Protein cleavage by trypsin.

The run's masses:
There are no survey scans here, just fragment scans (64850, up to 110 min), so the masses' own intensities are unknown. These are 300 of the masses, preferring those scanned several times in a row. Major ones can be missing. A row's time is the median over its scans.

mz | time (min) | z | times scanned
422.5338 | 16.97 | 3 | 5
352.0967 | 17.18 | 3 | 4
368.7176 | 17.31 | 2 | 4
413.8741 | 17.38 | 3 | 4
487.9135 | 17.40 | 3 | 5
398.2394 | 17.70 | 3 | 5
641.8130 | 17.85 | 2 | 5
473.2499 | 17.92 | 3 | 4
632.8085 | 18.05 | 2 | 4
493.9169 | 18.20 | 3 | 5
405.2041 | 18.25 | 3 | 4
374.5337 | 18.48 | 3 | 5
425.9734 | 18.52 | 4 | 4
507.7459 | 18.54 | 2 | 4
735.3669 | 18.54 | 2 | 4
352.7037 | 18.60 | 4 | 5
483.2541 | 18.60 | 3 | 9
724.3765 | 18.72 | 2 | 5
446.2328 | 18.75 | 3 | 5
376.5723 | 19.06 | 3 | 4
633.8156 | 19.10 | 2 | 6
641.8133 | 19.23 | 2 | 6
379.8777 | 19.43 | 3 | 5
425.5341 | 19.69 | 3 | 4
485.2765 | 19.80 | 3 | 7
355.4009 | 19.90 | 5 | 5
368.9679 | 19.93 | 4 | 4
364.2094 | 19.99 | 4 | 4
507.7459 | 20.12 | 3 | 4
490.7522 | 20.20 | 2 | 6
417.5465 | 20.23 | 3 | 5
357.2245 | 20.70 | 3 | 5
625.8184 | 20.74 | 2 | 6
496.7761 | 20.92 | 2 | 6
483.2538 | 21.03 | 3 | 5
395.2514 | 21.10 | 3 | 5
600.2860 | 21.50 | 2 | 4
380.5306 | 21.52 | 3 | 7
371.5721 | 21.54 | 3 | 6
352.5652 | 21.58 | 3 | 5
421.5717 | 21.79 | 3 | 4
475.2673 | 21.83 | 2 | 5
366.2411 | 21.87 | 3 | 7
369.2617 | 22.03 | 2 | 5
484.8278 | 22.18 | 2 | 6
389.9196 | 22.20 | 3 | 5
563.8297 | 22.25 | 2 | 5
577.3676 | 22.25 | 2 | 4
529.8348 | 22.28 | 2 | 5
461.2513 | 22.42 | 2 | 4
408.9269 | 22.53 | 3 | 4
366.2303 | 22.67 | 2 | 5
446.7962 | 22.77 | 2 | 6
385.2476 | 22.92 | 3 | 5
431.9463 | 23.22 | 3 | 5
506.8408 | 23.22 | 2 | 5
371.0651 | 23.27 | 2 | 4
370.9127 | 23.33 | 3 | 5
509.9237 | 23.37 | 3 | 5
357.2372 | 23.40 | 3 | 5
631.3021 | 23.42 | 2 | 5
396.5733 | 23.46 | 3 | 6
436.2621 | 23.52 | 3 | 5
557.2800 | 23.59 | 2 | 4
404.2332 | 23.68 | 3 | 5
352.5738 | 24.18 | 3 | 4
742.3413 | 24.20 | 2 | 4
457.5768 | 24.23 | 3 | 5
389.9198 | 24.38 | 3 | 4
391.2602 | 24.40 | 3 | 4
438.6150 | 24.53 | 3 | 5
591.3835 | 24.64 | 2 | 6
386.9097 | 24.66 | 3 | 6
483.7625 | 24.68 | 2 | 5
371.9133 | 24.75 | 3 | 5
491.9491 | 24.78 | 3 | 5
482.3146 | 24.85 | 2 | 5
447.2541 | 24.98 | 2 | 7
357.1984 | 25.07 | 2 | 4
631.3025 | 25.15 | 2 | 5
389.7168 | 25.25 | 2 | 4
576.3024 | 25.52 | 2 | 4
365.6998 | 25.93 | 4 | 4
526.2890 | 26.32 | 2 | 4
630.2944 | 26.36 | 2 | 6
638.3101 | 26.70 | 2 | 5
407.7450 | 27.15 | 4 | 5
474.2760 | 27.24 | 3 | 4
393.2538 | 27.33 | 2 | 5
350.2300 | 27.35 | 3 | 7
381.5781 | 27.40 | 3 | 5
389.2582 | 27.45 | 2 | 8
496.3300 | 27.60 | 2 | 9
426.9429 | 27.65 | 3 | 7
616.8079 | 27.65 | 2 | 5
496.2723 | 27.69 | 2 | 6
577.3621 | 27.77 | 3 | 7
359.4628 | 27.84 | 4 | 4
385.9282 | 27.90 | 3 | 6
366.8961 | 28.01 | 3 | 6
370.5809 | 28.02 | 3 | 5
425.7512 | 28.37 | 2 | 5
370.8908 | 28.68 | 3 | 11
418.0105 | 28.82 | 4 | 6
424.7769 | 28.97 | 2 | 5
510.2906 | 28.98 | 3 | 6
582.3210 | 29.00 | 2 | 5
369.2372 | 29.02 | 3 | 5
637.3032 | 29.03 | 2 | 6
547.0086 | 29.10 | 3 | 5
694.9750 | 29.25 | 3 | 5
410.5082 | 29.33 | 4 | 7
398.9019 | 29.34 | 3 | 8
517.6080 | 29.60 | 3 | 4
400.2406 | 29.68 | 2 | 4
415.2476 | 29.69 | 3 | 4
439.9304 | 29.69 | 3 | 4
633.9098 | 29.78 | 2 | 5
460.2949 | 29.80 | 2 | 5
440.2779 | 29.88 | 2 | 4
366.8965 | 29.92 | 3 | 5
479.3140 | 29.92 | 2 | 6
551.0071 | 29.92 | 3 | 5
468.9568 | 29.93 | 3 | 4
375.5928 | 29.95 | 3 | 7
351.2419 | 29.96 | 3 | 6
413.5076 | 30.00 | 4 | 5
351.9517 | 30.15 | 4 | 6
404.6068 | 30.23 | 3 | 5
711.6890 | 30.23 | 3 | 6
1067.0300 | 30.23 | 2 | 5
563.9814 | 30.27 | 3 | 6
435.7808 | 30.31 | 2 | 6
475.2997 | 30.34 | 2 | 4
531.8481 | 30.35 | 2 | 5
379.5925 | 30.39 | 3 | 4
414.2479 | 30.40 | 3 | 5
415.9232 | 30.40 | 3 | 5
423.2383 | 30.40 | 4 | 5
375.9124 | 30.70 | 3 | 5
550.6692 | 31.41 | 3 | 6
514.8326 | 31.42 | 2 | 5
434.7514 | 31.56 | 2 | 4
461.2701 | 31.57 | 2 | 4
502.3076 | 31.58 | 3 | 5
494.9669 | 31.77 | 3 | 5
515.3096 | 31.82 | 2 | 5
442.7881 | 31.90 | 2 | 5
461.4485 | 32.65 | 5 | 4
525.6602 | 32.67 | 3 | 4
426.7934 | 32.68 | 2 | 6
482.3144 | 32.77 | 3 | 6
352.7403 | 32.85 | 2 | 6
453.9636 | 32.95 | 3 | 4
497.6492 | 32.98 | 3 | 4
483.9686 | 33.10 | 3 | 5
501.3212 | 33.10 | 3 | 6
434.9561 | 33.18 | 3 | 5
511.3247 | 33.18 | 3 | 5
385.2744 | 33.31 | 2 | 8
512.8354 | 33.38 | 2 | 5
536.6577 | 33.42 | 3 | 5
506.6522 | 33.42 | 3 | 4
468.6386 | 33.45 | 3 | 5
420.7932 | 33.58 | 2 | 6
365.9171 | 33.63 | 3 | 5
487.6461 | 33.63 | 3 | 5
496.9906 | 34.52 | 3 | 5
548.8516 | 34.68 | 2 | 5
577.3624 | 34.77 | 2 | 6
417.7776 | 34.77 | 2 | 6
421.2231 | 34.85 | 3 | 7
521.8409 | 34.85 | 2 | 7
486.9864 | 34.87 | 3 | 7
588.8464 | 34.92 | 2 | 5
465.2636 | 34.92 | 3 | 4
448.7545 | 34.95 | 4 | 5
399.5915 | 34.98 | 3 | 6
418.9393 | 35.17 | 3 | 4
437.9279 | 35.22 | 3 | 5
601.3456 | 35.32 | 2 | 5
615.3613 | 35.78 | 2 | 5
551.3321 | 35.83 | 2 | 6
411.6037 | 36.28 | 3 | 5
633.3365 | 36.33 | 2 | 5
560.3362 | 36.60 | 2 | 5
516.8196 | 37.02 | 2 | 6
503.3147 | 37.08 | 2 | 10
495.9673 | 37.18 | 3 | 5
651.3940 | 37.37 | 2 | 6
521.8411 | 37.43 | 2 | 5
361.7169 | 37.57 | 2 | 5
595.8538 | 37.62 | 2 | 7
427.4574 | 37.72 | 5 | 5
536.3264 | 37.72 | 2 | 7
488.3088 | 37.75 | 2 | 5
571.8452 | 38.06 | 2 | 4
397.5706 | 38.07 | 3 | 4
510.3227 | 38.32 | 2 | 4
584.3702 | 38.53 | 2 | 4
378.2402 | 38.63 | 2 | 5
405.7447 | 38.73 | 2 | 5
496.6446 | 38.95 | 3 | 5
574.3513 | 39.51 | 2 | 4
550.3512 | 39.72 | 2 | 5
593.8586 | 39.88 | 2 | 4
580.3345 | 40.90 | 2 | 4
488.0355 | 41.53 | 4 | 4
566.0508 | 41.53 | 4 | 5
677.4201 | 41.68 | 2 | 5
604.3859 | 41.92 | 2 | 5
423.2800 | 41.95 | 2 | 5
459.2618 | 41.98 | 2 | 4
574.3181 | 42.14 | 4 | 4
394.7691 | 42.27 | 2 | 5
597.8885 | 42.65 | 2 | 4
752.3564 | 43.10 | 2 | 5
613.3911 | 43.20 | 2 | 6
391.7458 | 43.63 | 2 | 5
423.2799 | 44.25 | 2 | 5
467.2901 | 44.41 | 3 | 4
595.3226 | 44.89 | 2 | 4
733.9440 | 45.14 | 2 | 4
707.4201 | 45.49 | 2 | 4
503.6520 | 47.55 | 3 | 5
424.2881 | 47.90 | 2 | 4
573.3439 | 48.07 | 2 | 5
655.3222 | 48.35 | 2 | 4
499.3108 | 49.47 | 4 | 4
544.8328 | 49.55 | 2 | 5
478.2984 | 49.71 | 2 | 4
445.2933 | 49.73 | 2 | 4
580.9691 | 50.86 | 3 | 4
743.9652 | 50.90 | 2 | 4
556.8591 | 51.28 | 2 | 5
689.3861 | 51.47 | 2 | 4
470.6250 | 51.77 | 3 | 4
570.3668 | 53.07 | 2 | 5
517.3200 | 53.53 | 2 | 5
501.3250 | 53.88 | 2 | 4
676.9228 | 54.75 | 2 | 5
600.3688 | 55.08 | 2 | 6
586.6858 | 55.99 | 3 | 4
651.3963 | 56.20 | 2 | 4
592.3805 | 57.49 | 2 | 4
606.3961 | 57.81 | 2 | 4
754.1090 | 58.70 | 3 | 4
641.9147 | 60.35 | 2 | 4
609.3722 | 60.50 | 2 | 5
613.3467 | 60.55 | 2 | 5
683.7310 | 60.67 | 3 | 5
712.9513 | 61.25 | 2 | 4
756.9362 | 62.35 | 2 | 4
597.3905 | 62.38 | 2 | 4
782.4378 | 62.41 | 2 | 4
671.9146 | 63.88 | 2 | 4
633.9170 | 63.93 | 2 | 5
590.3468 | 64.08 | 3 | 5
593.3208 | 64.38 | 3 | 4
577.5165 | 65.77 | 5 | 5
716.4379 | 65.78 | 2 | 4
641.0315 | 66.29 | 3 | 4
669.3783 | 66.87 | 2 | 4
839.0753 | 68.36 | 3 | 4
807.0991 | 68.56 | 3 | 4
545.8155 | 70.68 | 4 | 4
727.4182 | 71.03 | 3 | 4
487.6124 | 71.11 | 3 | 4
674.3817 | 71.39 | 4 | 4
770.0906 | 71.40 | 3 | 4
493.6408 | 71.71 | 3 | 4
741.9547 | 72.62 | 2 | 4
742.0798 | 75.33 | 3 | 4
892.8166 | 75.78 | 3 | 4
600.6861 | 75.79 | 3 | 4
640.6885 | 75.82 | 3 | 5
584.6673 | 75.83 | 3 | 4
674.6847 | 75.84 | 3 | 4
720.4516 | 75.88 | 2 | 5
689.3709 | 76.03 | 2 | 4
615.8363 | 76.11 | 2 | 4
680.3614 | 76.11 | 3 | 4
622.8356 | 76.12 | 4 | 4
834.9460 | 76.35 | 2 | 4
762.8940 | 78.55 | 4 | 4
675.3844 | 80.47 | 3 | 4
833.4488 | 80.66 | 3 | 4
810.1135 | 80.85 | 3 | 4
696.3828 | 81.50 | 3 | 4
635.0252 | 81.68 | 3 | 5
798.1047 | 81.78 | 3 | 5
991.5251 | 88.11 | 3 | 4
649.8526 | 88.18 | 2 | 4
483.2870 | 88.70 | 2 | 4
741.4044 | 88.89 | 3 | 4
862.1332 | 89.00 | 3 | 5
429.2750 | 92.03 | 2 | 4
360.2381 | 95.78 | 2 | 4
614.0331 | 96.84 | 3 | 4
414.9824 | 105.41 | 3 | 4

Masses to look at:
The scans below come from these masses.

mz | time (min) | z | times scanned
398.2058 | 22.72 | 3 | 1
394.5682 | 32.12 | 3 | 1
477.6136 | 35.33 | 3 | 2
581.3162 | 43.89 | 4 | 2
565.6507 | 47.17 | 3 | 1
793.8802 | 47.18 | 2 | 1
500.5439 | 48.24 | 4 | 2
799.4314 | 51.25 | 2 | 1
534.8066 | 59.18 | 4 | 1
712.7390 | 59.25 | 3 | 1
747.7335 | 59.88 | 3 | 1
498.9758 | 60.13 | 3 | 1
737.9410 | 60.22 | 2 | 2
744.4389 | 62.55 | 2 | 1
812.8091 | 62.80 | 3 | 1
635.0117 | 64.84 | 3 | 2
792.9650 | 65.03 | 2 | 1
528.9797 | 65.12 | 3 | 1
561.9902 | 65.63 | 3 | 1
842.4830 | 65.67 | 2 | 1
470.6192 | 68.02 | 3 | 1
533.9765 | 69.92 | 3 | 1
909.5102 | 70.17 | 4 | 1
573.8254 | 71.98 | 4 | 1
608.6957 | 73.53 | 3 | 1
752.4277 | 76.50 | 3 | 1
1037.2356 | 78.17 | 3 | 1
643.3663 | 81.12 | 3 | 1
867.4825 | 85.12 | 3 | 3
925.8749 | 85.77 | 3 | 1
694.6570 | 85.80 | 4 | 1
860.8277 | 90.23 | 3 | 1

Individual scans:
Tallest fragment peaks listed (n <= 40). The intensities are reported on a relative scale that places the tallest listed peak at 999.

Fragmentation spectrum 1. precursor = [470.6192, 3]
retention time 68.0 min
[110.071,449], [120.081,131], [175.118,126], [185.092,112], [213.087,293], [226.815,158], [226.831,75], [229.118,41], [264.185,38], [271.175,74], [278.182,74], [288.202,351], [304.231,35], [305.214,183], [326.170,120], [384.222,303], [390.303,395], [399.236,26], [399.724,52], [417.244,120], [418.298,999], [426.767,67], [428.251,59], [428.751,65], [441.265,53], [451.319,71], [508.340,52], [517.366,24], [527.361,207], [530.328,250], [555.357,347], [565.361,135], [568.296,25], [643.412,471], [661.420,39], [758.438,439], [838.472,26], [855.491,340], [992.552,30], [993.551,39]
Call: (+304.21)-IHPDILELR
Probability: 99%
Competing matches: none close
Labelled peaks:
y1	175.118
y2	288.202
y3	417.244
y4	530.328
y5	643.412
y6	758.438
y7	855.491
y7^2+	428.251
y8	992.552
b1	418.298
b2	555.357
b2^2+	278.182
b4^2+	384.222
y2-NH3	271.175
y3-H2O	399.236
y7-NH3	838.472
a1	390.303
a2	527.361
internal PD-CO	185.092
internal PD	213.087
internal DI	229.118
internal PDI	326.170
internal PDILE	568.296
Imm-H	110.071
intact tag	305.214
y7^2+ isotope	428.751

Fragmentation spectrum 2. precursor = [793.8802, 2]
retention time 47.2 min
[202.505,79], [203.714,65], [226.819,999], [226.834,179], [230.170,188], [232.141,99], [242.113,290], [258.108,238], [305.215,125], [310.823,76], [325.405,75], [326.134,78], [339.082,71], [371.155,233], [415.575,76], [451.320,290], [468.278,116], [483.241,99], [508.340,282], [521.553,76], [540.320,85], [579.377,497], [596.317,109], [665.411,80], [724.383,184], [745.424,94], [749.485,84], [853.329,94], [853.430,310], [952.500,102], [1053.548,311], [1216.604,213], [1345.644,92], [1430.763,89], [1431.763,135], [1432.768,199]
Call: (+42.01)-AQEYTVEQLNHGR
Probability: 99%
Competing matches: none close
Labelled peaks:
y2	232.141
y4	483.241
y5	596.317
y6	724.383
y7	853.430
y8	952.500
y9	1053.548
y10	1216.604
y11	1345.644
b2	242.113
b3	371.155

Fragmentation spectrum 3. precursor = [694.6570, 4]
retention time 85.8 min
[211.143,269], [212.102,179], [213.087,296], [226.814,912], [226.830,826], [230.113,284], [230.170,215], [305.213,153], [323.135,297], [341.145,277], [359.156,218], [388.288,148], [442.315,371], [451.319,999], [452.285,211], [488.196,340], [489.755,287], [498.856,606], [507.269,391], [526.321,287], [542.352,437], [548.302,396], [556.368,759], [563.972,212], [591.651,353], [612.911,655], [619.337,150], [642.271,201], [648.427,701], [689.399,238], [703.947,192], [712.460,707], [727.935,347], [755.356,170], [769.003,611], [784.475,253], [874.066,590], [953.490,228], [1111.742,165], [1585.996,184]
Call: (+42.01)-STQEATLQQPLLQAIDLK(+304.21)K(+304.21)
Probability: 99%
Competing matches: none close
Labelled peaks:
y1	451.319
y2^2+	442.315
y3^2+	498.856
y4	1111.742
y4^2+	556.368
y5^2+	612.911
y6^2+	648.427
y7^2+	712.460
y8^2+	769.003
y10^2+	874.066
b3	359.156
b4	488.196
y7-NH3^2+	703.947
b2-H2O	213.087
b3-H2O	341.145
b6-H2O	642.271
b7-H2O	755.356
internal PL	211.143
internal TQ-H2O	212.102
internal TQ	230.113
internal QPLL	452.285
intact tag	305.213

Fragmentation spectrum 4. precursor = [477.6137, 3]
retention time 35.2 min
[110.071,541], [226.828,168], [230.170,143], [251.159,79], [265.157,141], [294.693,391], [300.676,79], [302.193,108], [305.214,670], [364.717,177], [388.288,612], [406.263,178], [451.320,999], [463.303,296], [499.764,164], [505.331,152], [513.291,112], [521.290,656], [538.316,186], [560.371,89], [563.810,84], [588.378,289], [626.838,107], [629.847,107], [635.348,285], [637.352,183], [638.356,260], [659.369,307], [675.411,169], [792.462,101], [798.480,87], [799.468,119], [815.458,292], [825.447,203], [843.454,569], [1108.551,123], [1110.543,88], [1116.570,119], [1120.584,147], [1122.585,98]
Call: (+304.21)-TVD(-18.01)GPSHK(+304.21)
Probability: 90%
Competing matches: none close
Labelled peaks:
y1	451.320
y2	588.378
y2^2+	294.693
y3	675.411
y7^2+	513.291
b1	406.263
b2	505.331
b4	659.369
b6	843.454
b6-H2O	825.447
a6	815.458
Imm-H	110.071
intact tag	305.214

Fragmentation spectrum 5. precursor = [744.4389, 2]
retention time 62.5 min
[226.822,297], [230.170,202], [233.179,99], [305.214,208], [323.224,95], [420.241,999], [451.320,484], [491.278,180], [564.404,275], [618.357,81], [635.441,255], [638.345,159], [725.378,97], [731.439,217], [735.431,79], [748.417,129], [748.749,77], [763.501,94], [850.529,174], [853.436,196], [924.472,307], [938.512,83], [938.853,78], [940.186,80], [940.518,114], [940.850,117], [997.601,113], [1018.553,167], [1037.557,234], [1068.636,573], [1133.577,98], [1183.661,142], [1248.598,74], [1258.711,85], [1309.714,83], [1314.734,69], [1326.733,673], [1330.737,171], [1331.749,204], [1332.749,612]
Call: (+304.21)-N(+0.98)AFSQALK(+304.21)
Probability: 99%
Competing matches: none close
Labelled peaks:
y1	451.320
y2	564.404
y3	635.441
y4	763.501
y5	850.529
y6	997.601
y7	1068.636
b1	420.241
b2	491.278
b3	638.345
b4	725.378
b5	853.436
b6	924.472
b7	1037.557
precursor-H2O^2+	735.431
intact tag	305.214

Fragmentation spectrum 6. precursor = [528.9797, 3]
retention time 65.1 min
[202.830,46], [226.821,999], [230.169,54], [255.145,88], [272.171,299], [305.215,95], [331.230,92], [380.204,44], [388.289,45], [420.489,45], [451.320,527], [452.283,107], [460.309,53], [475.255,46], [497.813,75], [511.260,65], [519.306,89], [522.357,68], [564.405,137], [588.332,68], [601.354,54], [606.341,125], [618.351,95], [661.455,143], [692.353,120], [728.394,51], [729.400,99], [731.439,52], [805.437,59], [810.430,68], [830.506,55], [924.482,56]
Call: (+304.21)-VDSFGNPIK(+304.21)
Probability: 99%
Competing matches: none close
Labelled peaks:
y1	451.320
y2	564.405
y3	661.455
y3^2+	331.230
b2	519.306
b3	606.341
b5	810.430
b6	924.482
b3-H2O	588.332
intact tag	305.215

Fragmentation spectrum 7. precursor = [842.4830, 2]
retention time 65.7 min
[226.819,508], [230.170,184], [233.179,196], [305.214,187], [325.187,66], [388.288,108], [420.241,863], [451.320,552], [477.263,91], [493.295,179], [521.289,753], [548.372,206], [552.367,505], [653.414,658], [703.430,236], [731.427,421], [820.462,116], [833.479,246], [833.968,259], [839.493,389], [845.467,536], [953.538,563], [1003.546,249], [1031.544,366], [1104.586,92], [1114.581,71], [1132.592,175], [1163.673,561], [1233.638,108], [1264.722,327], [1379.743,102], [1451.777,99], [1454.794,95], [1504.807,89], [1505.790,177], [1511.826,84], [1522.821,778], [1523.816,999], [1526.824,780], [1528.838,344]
Call: (+304.21)-DTPINWTTK(+304.21)
Probability: 99%
Competing matches: none close
Labelled peaks:
y1	451.320
y2	552.367
y3	653.414
y4	839.493
y5	953.538
y7	1163.673
y8	1264.722
b1	420.241
b2	521.289
b4	731.427
b5	845.467
b6	1031.544
b7	1132.592
b8	1233.638
b7-H2O	1114.581
a2	493.295
a4	703.430
a6	1003.546
precursor-H2O^2+	833.479
precursor-NH3^2+	833.968
internal PIN	325.187
intact tag	305.214

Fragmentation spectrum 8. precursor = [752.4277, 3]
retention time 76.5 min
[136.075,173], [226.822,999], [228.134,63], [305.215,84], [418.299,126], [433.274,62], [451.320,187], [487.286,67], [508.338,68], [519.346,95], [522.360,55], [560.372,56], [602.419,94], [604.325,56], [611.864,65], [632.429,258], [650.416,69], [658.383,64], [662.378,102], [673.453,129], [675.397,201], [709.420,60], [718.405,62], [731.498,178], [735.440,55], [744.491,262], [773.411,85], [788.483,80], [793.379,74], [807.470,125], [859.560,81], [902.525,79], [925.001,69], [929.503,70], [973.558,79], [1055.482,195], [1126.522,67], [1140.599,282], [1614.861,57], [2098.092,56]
Call: (+304.21)-TLLVQQQPNGVDLEGLAR
Probability: 90%
Competing matches: none close
Labelled peaks:
y6	658.383
y7	773.411
y9	929.503
y11	1140.599
b2	519.346
b3	632.429
b4	731.498
b5	859.560
intact tag	305.215

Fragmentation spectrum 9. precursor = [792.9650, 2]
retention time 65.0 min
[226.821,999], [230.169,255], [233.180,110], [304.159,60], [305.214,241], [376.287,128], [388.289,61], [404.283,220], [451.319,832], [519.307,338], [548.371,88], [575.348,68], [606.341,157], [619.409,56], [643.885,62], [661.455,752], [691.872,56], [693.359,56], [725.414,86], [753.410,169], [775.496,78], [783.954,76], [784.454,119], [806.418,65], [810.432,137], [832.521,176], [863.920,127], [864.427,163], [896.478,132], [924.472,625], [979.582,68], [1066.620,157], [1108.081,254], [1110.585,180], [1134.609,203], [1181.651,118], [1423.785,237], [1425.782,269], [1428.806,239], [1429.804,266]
Same neutral mass as scan 6, in a different charge state and at about the same time. Recurring here: that scan's b2, b3, b5, b6, y1 and y3.
Call: (+304.21)-VDSFGNPIK(+304.21)
Probability: 99%
Competing matches: none close
Labelled peaks:
y1	451.319
y3	661.455
y4	775.496
y5	832.521
y6	979.582
y7	1066.620
y8	1181.651
b1	404.283
b2	519.307
b3	606.341
b4	753.410
b5	810.432
b6	924.472
b8	1134.609
a1	376.287
a4	725.414
a6	896.478
precursor-H2O^2+	783.954
precursor-NH3^2+	784.454
intact tag	305.214

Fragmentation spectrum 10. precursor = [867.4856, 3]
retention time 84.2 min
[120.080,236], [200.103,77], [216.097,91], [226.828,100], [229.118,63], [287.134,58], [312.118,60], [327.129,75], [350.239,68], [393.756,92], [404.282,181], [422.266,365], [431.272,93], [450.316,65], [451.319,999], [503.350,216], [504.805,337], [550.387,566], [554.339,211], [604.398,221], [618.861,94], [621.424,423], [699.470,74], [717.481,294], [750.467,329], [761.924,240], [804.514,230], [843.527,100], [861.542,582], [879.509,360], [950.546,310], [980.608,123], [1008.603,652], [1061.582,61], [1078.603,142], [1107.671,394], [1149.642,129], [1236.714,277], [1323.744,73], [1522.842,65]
Call: (+304.21)-VVTLSGFVESQAQAEEAVK(+304.21)
Probability: 99%
Competing matches: none close
Labelled peaks:
y1	451.319
y2	550.387
y3	621.424
y4	750.467
y5	879.509
y6	950.546
y7	1078.603
y8	1149.642
b1	404.282
b2	503.350
b3	604.398
b4	717.481
b5	804.514
b6	861.542
b7	1008.603
b8	1107.671
b9	1236.714
b10	1323.744
b12	1522.842
y7-NH3	1061.582
b4-H2O	699.470
b6-H2O	843.527
a7	980.608
internal QA	200.103
internal SQ	216.097
internal VE	229.118
internal SQA	287.134
Imm-F	120.080

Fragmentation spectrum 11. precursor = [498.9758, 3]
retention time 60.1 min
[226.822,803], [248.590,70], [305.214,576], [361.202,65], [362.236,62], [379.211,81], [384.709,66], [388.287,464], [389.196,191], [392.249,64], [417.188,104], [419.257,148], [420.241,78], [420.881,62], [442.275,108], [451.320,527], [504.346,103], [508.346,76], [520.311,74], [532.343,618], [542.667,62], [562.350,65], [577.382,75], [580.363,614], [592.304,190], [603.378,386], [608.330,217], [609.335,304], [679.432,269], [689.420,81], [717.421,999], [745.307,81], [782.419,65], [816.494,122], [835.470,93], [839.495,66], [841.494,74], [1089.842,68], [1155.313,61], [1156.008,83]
Call: (+304.21)-GGLANVVEK(+304.21)
Probability: 99%
Competing matches: none close
Labelled peaks:
y1	451.320
y2	580.363
y3	679.432
b1	362.236
b2	419.257
b3	532.343
b4	603.378
b5	717.421
b6	816.494
y2-H2O	562.350
a3	504.346
intact tag	305.214

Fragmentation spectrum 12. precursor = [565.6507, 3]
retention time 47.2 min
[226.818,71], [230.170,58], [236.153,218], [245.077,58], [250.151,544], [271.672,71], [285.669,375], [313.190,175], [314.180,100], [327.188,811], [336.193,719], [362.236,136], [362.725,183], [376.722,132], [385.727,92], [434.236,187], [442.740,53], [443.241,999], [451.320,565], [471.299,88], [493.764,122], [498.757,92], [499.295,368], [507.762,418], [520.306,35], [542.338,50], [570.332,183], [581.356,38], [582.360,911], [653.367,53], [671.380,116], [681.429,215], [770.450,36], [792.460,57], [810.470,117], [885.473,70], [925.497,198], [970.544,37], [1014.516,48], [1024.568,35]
Call: (+304.21)-GHATVDEVMK(+304.21)
Probability: 99%
Competing matches: none close
Labelled peaks:
y1	451.320
y2	582.360
y3	681.429
y4	810.470
y5	925.497
y6	1024.568
b1	362.236
b2	499.295
b2^2+	250.151
b3	570.332
b3^2+	285.669
b4	671.380
b4^2+	336.193
b5	770.450
b5^2+	385.727
b6	885.473
b6^2+	443.241
b7	1014.516
b7^2+	507.762
y4-H2O	792.460
b4-H2O	653.367
b4-H2O^2+	327.188
b5-H2O^2+	376.722
b6-H2O^2+	434.236
b7-H2O^2+	498.757
a2	471.299
a3	542.338
internal DE	245.077

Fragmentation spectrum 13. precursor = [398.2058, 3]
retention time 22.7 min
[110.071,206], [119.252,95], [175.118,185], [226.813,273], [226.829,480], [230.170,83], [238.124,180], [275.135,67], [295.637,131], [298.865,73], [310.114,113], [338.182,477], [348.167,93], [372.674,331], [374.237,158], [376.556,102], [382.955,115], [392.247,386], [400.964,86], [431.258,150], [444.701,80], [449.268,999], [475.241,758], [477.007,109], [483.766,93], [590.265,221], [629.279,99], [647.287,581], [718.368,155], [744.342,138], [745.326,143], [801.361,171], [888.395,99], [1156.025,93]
Call: (+304.21)-SGPGDHYR
Probability: 99%
Competing matches: none close
Labelled peaks:
y1	175.118
y2	338.182
y3	475.241
y3^2+	238.124
y4	590.265
y4^2+	295.637
y5	647.287
y6	744.342
y6^2+	372.674
y7	801.361
b1	392.247
b2	449.268
b5	718.368
y5-H2O	629.279
b2-H2O	431.258
internal GDH	310.114
Imm-H	110.071

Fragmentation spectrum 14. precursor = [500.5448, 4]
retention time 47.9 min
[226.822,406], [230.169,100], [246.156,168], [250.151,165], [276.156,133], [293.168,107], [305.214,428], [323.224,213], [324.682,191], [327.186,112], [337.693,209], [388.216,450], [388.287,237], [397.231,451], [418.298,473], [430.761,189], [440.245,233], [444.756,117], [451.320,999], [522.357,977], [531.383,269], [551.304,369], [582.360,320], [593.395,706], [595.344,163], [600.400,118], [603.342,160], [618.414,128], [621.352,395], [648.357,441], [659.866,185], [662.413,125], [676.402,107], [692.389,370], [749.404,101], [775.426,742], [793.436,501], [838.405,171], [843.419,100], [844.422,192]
Call: (+304.21)-ILSEN(+0.98)GK(+304.21)PPAAHR
Probability: 75%
Competing matches: another sequence or form (confidence 25%)
Labelled peaks:
y5	551.304
y5^2+	276.156
y6	648.357
y6^2+	324.682
b1	418.298
b2	531.383
b3	618.414
b7^2+	676.402
b3-H2O	600.400
intact tag	305.214

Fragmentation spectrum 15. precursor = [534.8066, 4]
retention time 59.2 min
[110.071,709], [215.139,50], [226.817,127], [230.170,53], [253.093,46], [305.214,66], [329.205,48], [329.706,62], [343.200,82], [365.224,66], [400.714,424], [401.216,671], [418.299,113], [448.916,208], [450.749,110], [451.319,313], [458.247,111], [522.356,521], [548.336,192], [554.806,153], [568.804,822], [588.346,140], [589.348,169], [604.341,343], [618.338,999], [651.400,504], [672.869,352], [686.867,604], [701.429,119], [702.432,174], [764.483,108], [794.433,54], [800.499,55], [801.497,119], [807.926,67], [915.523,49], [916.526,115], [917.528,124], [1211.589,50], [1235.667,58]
Call: (+304.21)-IFNDRGEVHIEAK(+304.21)
Probability: 99%
Competing matches: none close
Labelled peaks:
y1	451.319
y2	522.356
y3	651.400
y4	764.483
b1	418.299
b4	794.433
b7^2+	568.804
b8	1235.667
b8^2+	618.338
b9^2+	686.867
b9^3+	458.247
b11^2+	807.926
Imm-H	110.071
intact tag	305.214
Apparently also in the isolation window: (+304.21)-AATHDVLAGLTAR, 3+, precursor 533.98. Ions: b3 548.336, y6 588.346, y7 701.429, y8 800.499, y9 915.523

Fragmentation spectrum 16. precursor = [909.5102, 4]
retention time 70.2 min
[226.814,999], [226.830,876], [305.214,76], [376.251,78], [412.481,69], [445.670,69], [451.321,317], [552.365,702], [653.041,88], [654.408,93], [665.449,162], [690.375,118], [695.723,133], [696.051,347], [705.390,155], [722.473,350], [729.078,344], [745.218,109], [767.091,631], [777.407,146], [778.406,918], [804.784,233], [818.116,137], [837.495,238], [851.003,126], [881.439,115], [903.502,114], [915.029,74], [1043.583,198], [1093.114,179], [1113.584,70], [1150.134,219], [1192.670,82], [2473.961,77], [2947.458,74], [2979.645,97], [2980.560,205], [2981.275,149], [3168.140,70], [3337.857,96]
Call: (+304.21)-K(+304.21)DLLQTHQQQQEVNIGESLDGITK(+304.21)
Probability: 99%
Competing matches: none close
Labelled peaks:
y1	451.321
y2	552.365
y3	665.449
y4	722.473
y5	837.495
b6^2+	654.408
b9^2+	851.003
b10^2+	915.029
b11^3+	653.041
b12^2+	1043.583
b12^3+	696.051
b13^2+	1093.114
b13^3+	729.078
b14^2+	1150.134
b14^3+	767.091
b15^3+	804.784
intact tag	305.214

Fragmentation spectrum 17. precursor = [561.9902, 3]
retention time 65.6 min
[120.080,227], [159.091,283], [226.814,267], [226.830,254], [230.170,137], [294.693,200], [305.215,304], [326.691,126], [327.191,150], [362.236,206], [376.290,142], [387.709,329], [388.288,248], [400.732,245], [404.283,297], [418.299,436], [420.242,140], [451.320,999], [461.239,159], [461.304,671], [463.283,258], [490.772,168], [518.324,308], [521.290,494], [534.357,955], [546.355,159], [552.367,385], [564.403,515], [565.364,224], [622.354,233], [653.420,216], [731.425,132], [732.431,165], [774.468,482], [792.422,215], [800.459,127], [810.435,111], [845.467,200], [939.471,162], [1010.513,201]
The same neutral mass as scan 7, at another charge and at about the same time. Recurring here: scan 7's b1, b2, b4, b5, y1, y2 and y3.
Call: (+304.21)-DTPINWTTK(+304.21)
Probability: 99%
Competing matches: none close
Labelled peaks:
y1	451.320
y2	552.367
y3	653.420
b1	420.242
b2	521.290
b4	731.425
b5	845.467
y2-H2O	534.357
Imm-W	159.091
intact tag	305.215

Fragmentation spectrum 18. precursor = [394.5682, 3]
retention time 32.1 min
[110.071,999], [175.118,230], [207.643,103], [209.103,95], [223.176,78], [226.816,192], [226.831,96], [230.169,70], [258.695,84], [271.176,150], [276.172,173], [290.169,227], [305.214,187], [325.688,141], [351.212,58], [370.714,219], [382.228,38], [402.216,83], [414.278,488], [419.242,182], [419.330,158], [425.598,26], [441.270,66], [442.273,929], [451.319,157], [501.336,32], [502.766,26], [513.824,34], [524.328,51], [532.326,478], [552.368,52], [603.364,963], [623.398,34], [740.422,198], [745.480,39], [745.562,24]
Call: (+304.21)-HHAIMLR
Probability: 75%
Competing matches: (+304.21)-HHALMLR (confidence 20%)
Labelled peaks for the first candidate:
y1	175.118
y3	419.242
y4	532.326
y5	603.364
y6	740.422
y6^2+	370.714
b1	442.273
b2^2+	290.169
b3^2+	325.688
b4^2+	382.228
y2-NH3	271.176
y3-NH3	402.216
a1	414.278
internal HA	209.103
Imm-H	110.071
intact tag	305.214

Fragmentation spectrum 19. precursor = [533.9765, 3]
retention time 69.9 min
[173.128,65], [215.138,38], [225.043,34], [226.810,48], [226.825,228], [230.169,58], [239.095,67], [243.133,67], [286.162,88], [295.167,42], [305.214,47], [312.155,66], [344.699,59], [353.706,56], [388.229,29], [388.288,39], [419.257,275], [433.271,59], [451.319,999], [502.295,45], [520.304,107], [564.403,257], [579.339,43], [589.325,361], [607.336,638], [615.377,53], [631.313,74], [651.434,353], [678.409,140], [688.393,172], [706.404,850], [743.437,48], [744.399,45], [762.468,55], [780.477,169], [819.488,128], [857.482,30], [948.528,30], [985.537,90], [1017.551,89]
Call: (+304.21)-NPVQIINEAAAR
Probability: 90%
Competing matches: none close
Labelled peaks:
y4	388.229
y6	631.313
y7	744.399
y8	857.482
y9	985.537
b1	419.257
b3	615.377
b4	743.437
intact tag	305.214

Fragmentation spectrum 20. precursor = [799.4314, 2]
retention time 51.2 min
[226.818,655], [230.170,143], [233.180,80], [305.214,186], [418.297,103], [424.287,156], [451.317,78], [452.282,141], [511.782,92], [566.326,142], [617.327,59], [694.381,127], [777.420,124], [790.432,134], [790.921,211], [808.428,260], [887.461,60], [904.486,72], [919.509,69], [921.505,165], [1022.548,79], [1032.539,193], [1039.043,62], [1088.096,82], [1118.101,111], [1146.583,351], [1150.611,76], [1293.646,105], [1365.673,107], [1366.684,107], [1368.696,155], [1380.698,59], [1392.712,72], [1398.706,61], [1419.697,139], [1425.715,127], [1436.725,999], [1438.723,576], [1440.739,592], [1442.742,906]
Call: (+304.21)-FNGANITQTTAR
Probability: 99%
Competing matches: none close
Labelled peaks:
y7	790.432
y8	904.486
y10	1032.539
y11	1146.583
b1	452.282
b2	566.326
b4	694.381
b5	808.428
b6	921.505
b7	1022.548
b8	1150.611
y8-NH3	887.461
a1	424.287
precursor-NH3^2+	790.921
intact tag	305.214

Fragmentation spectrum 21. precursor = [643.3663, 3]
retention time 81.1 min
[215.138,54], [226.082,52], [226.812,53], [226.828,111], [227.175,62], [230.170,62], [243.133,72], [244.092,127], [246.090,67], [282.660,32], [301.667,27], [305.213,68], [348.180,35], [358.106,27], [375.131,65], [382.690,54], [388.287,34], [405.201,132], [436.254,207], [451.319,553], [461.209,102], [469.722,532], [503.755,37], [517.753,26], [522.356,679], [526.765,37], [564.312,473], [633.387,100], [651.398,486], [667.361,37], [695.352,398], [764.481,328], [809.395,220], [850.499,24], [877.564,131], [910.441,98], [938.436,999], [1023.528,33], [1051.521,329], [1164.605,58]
Call: (+304.21)-MQMNEIILEAK(+304.21)
Probability: 99%
Competing matches: none close
Labelled peaks:
y1	451.319
y2	522.356
y3	651.398
y4	764.481
y5	877.564
b1	436.254
b2	564.312
b3	695.352
b4	809.395
b5	938.436
b6	1051.521
b7	1164.605
y3-H2O	633.387
a3	667.361
a5	910.441
a6	1023.528
internal EI-CO	215.138
internal NE-H2O	226.082
internal II	227.175
internal EI	243.133
internal NE	244.092
internal MN	246.090
internal MNE	375.131
intact tag	305.213

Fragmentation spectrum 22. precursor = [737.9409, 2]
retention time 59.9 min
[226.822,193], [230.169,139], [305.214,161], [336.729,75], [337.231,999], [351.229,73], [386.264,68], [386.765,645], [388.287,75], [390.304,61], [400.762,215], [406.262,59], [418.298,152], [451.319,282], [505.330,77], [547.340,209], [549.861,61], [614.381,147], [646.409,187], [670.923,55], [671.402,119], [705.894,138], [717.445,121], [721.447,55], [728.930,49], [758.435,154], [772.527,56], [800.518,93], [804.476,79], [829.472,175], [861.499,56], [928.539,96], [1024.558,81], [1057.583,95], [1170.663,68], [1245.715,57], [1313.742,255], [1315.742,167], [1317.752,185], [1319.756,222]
Call: (+304.21)-LEVASGYK(+304.21)
Probability: 99%
Competing matches: none close
Labelled peaks:
y1	451.319
y2	614.381
y3	671.402
y4	758.435
y5	829.472
y6	928.539
y7	1057.583
b1	418.298
b2	547.340
b3	646.409
b4	717.445
b5	804.476
b6	861.499
b7	1024.558
a1	390.304
precursor-H2O^2+	728.930
intact tag	305.214

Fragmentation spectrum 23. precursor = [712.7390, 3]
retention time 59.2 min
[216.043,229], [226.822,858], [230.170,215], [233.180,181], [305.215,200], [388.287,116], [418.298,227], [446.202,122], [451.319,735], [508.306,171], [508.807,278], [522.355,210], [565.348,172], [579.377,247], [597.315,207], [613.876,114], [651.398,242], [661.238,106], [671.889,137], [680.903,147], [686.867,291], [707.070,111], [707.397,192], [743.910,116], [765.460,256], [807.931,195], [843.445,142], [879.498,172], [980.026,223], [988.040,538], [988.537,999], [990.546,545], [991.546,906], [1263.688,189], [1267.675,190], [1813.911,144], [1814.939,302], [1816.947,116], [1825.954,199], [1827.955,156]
The same neutral mass as scan 15, at another charge and at about the same time. Recurring here: scan 15's b1, b9^2+, b11^2+, y1, y2 and y3.
Call: (+304.21)-IFNDRGEVHIEAK(+304.21)
Probability: 99%
Competing matches: none close
Labelled peaks:
y1	451.319
y2	522.355
y3	651.398
y9^2+	671.889
b1	418.298
b9^2+	686.867
b11^2+	807.931
b12^2+	843.445
intact tag	305.215

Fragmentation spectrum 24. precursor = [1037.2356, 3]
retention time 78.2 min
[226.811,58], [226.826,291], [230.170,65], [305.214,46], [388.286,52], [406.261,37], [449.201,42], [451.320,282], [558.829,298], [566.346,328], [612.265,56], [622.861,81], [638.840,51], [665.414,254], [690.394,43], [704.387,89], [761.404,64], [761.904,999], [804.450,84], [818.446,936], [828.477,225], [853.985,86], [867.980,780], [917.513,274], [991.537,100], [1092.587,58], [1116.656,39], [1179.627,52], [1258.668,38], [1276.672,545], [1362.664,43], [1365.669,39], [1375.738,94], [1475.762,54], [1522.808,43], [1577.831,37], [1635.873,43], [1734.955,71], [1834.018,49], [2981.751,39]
Call: (+304.21)-TYK(+304.21)DGAYDLVVPSTYYVDK(+304.21)
Probability: 99%
Competing matches: none close
Labelled peaks:
y1	451.320
y2	566.346
y3	665.414
y4	828.477
y5	991.537
y6	1092.587
y7	1179.627
y8	1276.672
y8^2+	638.840
y9	1375.738
b1	406.261
b4	1116.656
b4^2+	558.829
b6^2+	622.861
b7^2+	704.387
b8	1522.808
b8^2+	761.904
b9	1635.873
b9^2+	818.446
b10	1734.955
b10^2+	867.980
b11	1834.018
b11^2+	917.513
y8-H2O	1258.668
internal PSTY	449.201
internal PSTYY	612.265
intact tag	305.214

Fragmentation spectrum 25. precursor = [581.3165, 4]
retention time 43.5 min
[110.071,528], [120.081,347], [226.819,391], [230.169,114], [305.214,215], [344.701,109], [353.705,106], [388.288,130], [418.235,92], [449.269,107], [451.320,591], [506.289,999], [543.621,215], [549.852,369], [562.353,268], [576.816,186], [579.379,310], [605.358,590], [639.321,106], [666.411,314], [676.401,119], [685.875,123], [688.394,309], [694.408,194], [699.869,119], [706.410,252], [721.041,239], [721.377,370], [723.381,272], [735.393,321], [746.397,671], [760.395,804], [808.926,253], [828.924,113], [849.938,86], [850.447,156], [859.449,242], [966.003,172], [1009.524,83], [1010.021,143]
Call: no reliable match

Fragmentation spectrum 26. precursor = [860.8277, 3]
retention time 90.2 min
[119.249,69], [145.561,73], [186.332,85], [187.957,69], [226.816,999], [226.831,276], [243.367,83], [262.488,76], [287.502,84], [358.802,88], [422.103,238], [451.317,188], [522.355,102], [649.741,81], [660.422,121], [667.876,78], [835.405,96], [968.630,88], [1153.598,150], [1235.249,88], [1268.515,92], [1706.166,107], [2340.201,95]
Call: none found

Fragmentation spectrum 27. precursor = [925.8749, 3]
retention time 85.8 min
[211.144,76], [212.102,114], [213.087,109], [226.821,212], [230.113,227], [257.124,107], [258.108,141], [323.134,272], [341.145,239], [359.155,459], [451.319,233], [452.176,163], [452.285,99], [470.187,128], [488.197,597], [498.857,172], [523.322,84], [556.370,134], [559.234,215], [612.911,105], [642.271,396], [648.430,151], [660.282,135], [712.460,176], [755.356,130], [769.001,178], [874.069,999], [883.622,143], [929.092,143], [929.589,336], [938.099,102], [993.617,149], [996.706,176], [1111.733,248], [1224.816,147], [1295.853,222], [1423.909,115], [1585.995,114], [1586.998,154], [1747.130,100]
Same neutral mass as scan 3, at another charge and at about the same time. Shared peaks include that scan's y3^2+, y4, y4^2+, y5^2+, y6^2+, y7^2+, y8^2+ and y10^2+.
Call: (+42.01)-STQEATLQQPLLQAIDLK(+304.21)K(+304.21)
Probability: 99%
Competing matches: none close
Labelled peaks:
y1	451.319
y2	883.622
y3	996.706
y3^2+	498.857
y4	1111.733
y4^2+	556.370
y5	1224.816
y5^2+	612.911
y6	1295.853
y6^2+	648.430
y7	1423.909
y7^2+	712.460
y8^2+	769.001
y10	1747.130
y10^2+	874.069
y11^2+	938.099
b3	359.155
b4	488.197
b5	559.234
b6	660.282
y11-H2O^2+	929.092
y11-NH3^2+	929.589
y12-NH3^2+	993.617
b2-H2O	213.087
b3-H2O	341.145
b4-H2O	470.187
b6-H2O	642.271
b7-H2O	755.356
internal PL	211.144
internal TQ-H2O	212.102
internal TQ	230.113
internal QQ	257.124
internal QE	258.108
internal QPLL	452.285
internal PLLQA	523.322

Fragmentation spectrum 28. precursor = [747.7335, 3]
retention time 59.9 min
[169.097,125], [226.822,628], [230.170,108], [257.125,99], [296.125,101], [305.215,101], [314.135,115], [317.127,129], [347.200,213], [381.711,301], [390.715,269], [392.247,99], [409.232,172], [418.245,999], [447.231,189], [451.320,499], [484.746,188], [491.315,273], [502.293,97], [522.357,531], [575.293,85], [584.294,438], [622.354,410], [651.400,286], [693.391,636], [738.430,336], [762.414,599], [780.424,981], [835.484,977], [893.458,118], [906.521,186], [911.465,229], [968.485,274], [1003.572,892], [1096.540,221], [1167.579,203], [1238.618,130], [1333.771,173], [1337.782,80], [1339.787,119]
Call: (+304.21)-SVMASMGQAAPAPSEAK(+304.21)
Probability: 99%
Competing matches: none close
Labelled peaks:
y1	451.320
y2	522.357
y3	651.400
y4	738.430
y5	835.484
y5^2+	418.245
y6	906.521
y7	1003.572
y7^2+	502.293
y15^3+	584.294
b1	392.247
b2	491.315
b3	622.354
b4	693.391
b5	780.424
b6	911.465
b7	968.485
b8	1096.540
b9	1167.579
b10	1238.618
b5-H2O	762.414
b6-H2O	893.458
internal AP	169.097
internal GQA	257.125
internal PSE-H2O	296.125
internal PSE	314.135
internal MGQ	317.127
intact tag	305.215

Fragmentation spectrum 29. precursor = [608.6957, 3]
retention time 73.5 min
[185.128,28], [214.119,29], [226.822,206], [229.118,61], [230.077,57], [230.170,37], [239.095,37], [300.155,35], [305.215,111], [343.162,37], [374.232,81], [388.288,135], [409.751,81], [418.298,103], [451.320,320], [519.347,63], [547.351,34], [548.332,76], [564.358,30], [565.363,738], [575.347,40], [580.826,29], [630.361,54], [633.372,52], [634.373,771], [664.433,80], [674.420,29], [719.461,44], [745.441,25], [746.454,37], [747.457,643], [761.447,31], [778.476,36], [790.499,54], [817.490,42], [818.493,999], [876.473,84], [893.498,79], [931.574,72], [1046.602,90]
Call: (+304.21)-LTDLAIN(+0.98)NVNK(+304.21)
Probability: 50%
Competing matches: (+304.21)-LTDLALN(+0.98)NVNK(+304.21) (confidence 50%)
Labelled peaks for the first candidate:
y1	451.320
y2	565.363
y3	664.433
y4	778.476
y5	893.498
b1	418.298
b2	519.347
b3	634.373
b4	747.457
b5	818.493
b6	931.574
b7	1046.602
y2-H2O	547.351
y2-NH3	548.332
y4-NH3	761.447
y5-NH3	876.473
a4	719.461
a5	790.499
internal LA	185.128
internal NV	214.119
internal DL	229.118
internal N(+0.98)N	230.077
internal DLA	300.155
internal IN(+0.98)N	343.162
intact tag	305.215

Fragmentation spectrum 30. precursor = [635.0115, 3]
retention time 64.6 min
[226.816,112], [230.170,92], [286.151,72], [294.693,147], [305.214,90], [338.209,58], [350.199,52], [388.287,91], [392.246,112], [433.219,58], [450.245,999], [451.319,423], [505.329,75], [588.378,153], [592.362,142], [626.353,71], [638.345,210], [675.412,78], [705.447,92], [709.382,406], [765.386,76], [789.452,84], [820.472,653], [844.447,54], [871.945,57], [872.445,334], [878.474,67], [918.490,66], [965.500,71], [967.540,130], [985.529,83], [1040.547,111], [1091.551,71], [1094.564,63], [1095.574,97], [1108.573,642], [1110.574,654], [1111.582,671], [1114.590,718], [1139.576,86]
Call: (+304.21)-GFEAYLENSHK(+304.21)
Probability: 99%
Competing matches: none close
Labelled peaks:
y1	451.319
y2	588.378
y2^2+	294.693
y3	675.412
y3^2+	338.209
y4	789.452
y5	918.490
b3	638.345
b4	709.382
b5	872.445
b6	985.529
a5	844.447
intact tag	305.214
Apparently also in the isolation window: (+304.21)-SISLDFQR, 2+, precursor 635.36. Ions: y3 450.245, b2 505.329, b3 592.362, b4 705.447, y6 765.386, b5 820.472, y7 878.474, b6 967.540

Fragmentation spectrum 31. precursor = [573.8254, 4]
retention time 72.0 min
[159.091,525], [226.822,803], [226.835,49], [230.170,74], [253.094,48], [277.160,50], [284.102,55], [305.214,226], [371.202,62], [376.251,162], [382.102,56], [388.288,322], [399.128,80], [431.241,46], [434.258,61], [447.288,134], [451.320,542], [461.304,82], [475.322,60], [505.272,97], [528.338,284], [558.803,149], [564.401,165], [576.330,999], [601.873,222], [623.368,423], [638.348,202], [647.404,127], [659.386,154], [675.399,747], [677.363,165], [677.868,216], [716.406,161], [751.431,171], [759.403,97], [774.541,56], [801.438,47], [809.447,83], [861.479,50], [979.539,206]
Call: (+304.21)-AAEVWNDFK(+304.21)GDK(+304.21)
Probability: 99%
Competing matches: none close
Labelled peaks:
y1	451.320
y3	623.368
y4^2+	528.338
y5^2+	601.873
y6^2+	659.386
y7^2+	716.406
y8^2+	809.447
b1	376.251
b2	447.288
b3	576.330
b4	675.399
b5	861.479
a4	647.404
Imm-W	159.091
intact tag	305.214

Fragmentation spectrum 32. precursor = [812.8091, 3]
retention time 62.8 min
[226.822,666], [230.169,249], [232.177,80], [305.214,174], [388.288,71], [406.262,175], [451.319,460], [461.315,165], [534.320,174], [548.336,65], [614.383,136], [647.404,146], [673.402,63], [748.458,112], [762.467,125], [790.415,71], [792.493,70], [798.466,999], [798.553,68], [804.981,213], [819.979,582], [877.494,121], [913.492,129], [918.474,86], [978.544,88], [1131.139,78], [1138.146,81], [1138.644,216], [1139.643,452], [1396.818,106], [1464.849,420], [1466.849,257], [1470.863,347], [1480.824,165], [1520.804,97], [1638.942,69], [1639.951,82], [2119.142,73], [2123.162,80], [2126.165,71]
Call: (+304.21)-TQITETLK(+304.21)DPSYK(+304.21)
Probability: 99%
Competing matches: none close
Labelled peaks:
y1	451.319
y2	614.383
y4	798.466
y5	913.492
y6^2+	673.402
b1	406.262
b2	534.320
b3	647.404
b4	748.458
b5	877.494
b6	978.544
b8^2+	762.467
b9	1638.942
b9^2+	819.979
internal K(+304.21)D	548.336
intact tag	305.214
b9 isotope	1639.951

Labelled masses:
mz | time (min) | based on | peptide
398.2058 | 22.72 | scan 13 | (+304.21)-SGPGDHYR
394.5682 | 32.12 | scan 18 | (+304.21)-HHAIMLR (I or L uncertain)
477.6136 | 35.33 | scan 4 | (+304.21)-TVD(-18.01)GPSHK(+304.21)
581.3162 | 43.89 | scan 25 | no label
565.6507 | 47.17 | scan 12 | (+304.21)-GHATVDEVMK(+304.21)
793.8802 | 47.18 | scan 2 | (+42.01)-AQEYTVEQLNHGR
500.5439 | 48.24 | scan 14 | (+304.21)-ILSEN(+0.98)GK(+304.21)PPAAHR (uncertain)
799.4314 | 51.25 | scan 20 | (+304.21)-FNGANITQTTAR
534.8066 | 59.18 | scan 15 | (+304.21)-IFNDRGEVHIEAK(+304.21)
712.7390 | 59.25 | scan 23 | (+304.21)-IFNDRGEVHIEAK(+304.21)
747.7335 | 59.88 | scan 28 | (+304.21)-SVMASMGQAAPAPSEAK(+304.21)
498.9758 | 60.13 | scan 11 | (+304.21)-GGLANVVEK(+304.21)
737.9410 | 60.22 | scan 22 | (+304.21)-LEVASGYK(+304.21)
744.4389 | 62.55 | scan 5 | (+304.21)-N(+0.98)AFSQALK(+304.21)
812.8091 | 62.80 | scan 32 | (+304.21)-TQITETLK(+304.21)DPSYK(+304.21)
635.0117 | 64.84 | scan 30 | (+304.21)-GFEAYLENSHK(+304.21)
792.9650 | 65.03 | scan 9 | (+304.21)-VDSFGNPIK(+304.21)
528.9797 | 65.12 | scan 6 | (+304.21)-VDSFGNPIK(+304.21)
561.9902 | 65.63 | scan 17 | (+304.21)-DTPINWTTK(+304.21)
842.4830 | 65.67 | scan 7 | (+304.21)-DTPINWTTK(+304.21)
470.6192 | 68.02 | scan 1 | (+304.21)-IHPDILELR
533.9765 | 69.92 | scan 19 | (+304.21)-NPVQIINEAAAR
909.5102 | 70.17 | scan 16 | (+304.21)-K(+304.21)DLLQTHQQQQEVNIGESLDGITK(+304.21)
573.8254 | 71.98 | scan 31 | (+304.21)-AAEVWNDFK(+304.21)GDK(+304.21)
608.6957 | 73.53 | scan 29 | (+304.21)-LTDLAIN(+0.98)NVNK(+304.21) (I or L uncertain)
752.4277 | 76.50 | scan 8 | (+304.21)-TLLVQQQPNGVDLEGLAR
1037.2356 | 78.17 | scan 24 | (+304.21)-TYK(+304.21)DGAYDLVVPSTYYVDK(+304.21)
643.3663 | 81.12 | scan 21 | (+304.21)-MQMNEIILEAK(+304.21)
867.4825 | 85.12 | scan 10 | (+304.21)-VVTLSGFVESQAQAEEAVK(+304.21)
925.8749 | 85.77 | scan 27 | (+42.01)-STQEATLQQPLLQAIDLK(+304.21)K(+304.21)
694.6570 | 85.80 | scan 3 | (+42.01)-STQEATLQQPLLQAIDLK(+304.21)K(+304.21)
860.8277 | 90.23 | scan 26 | no label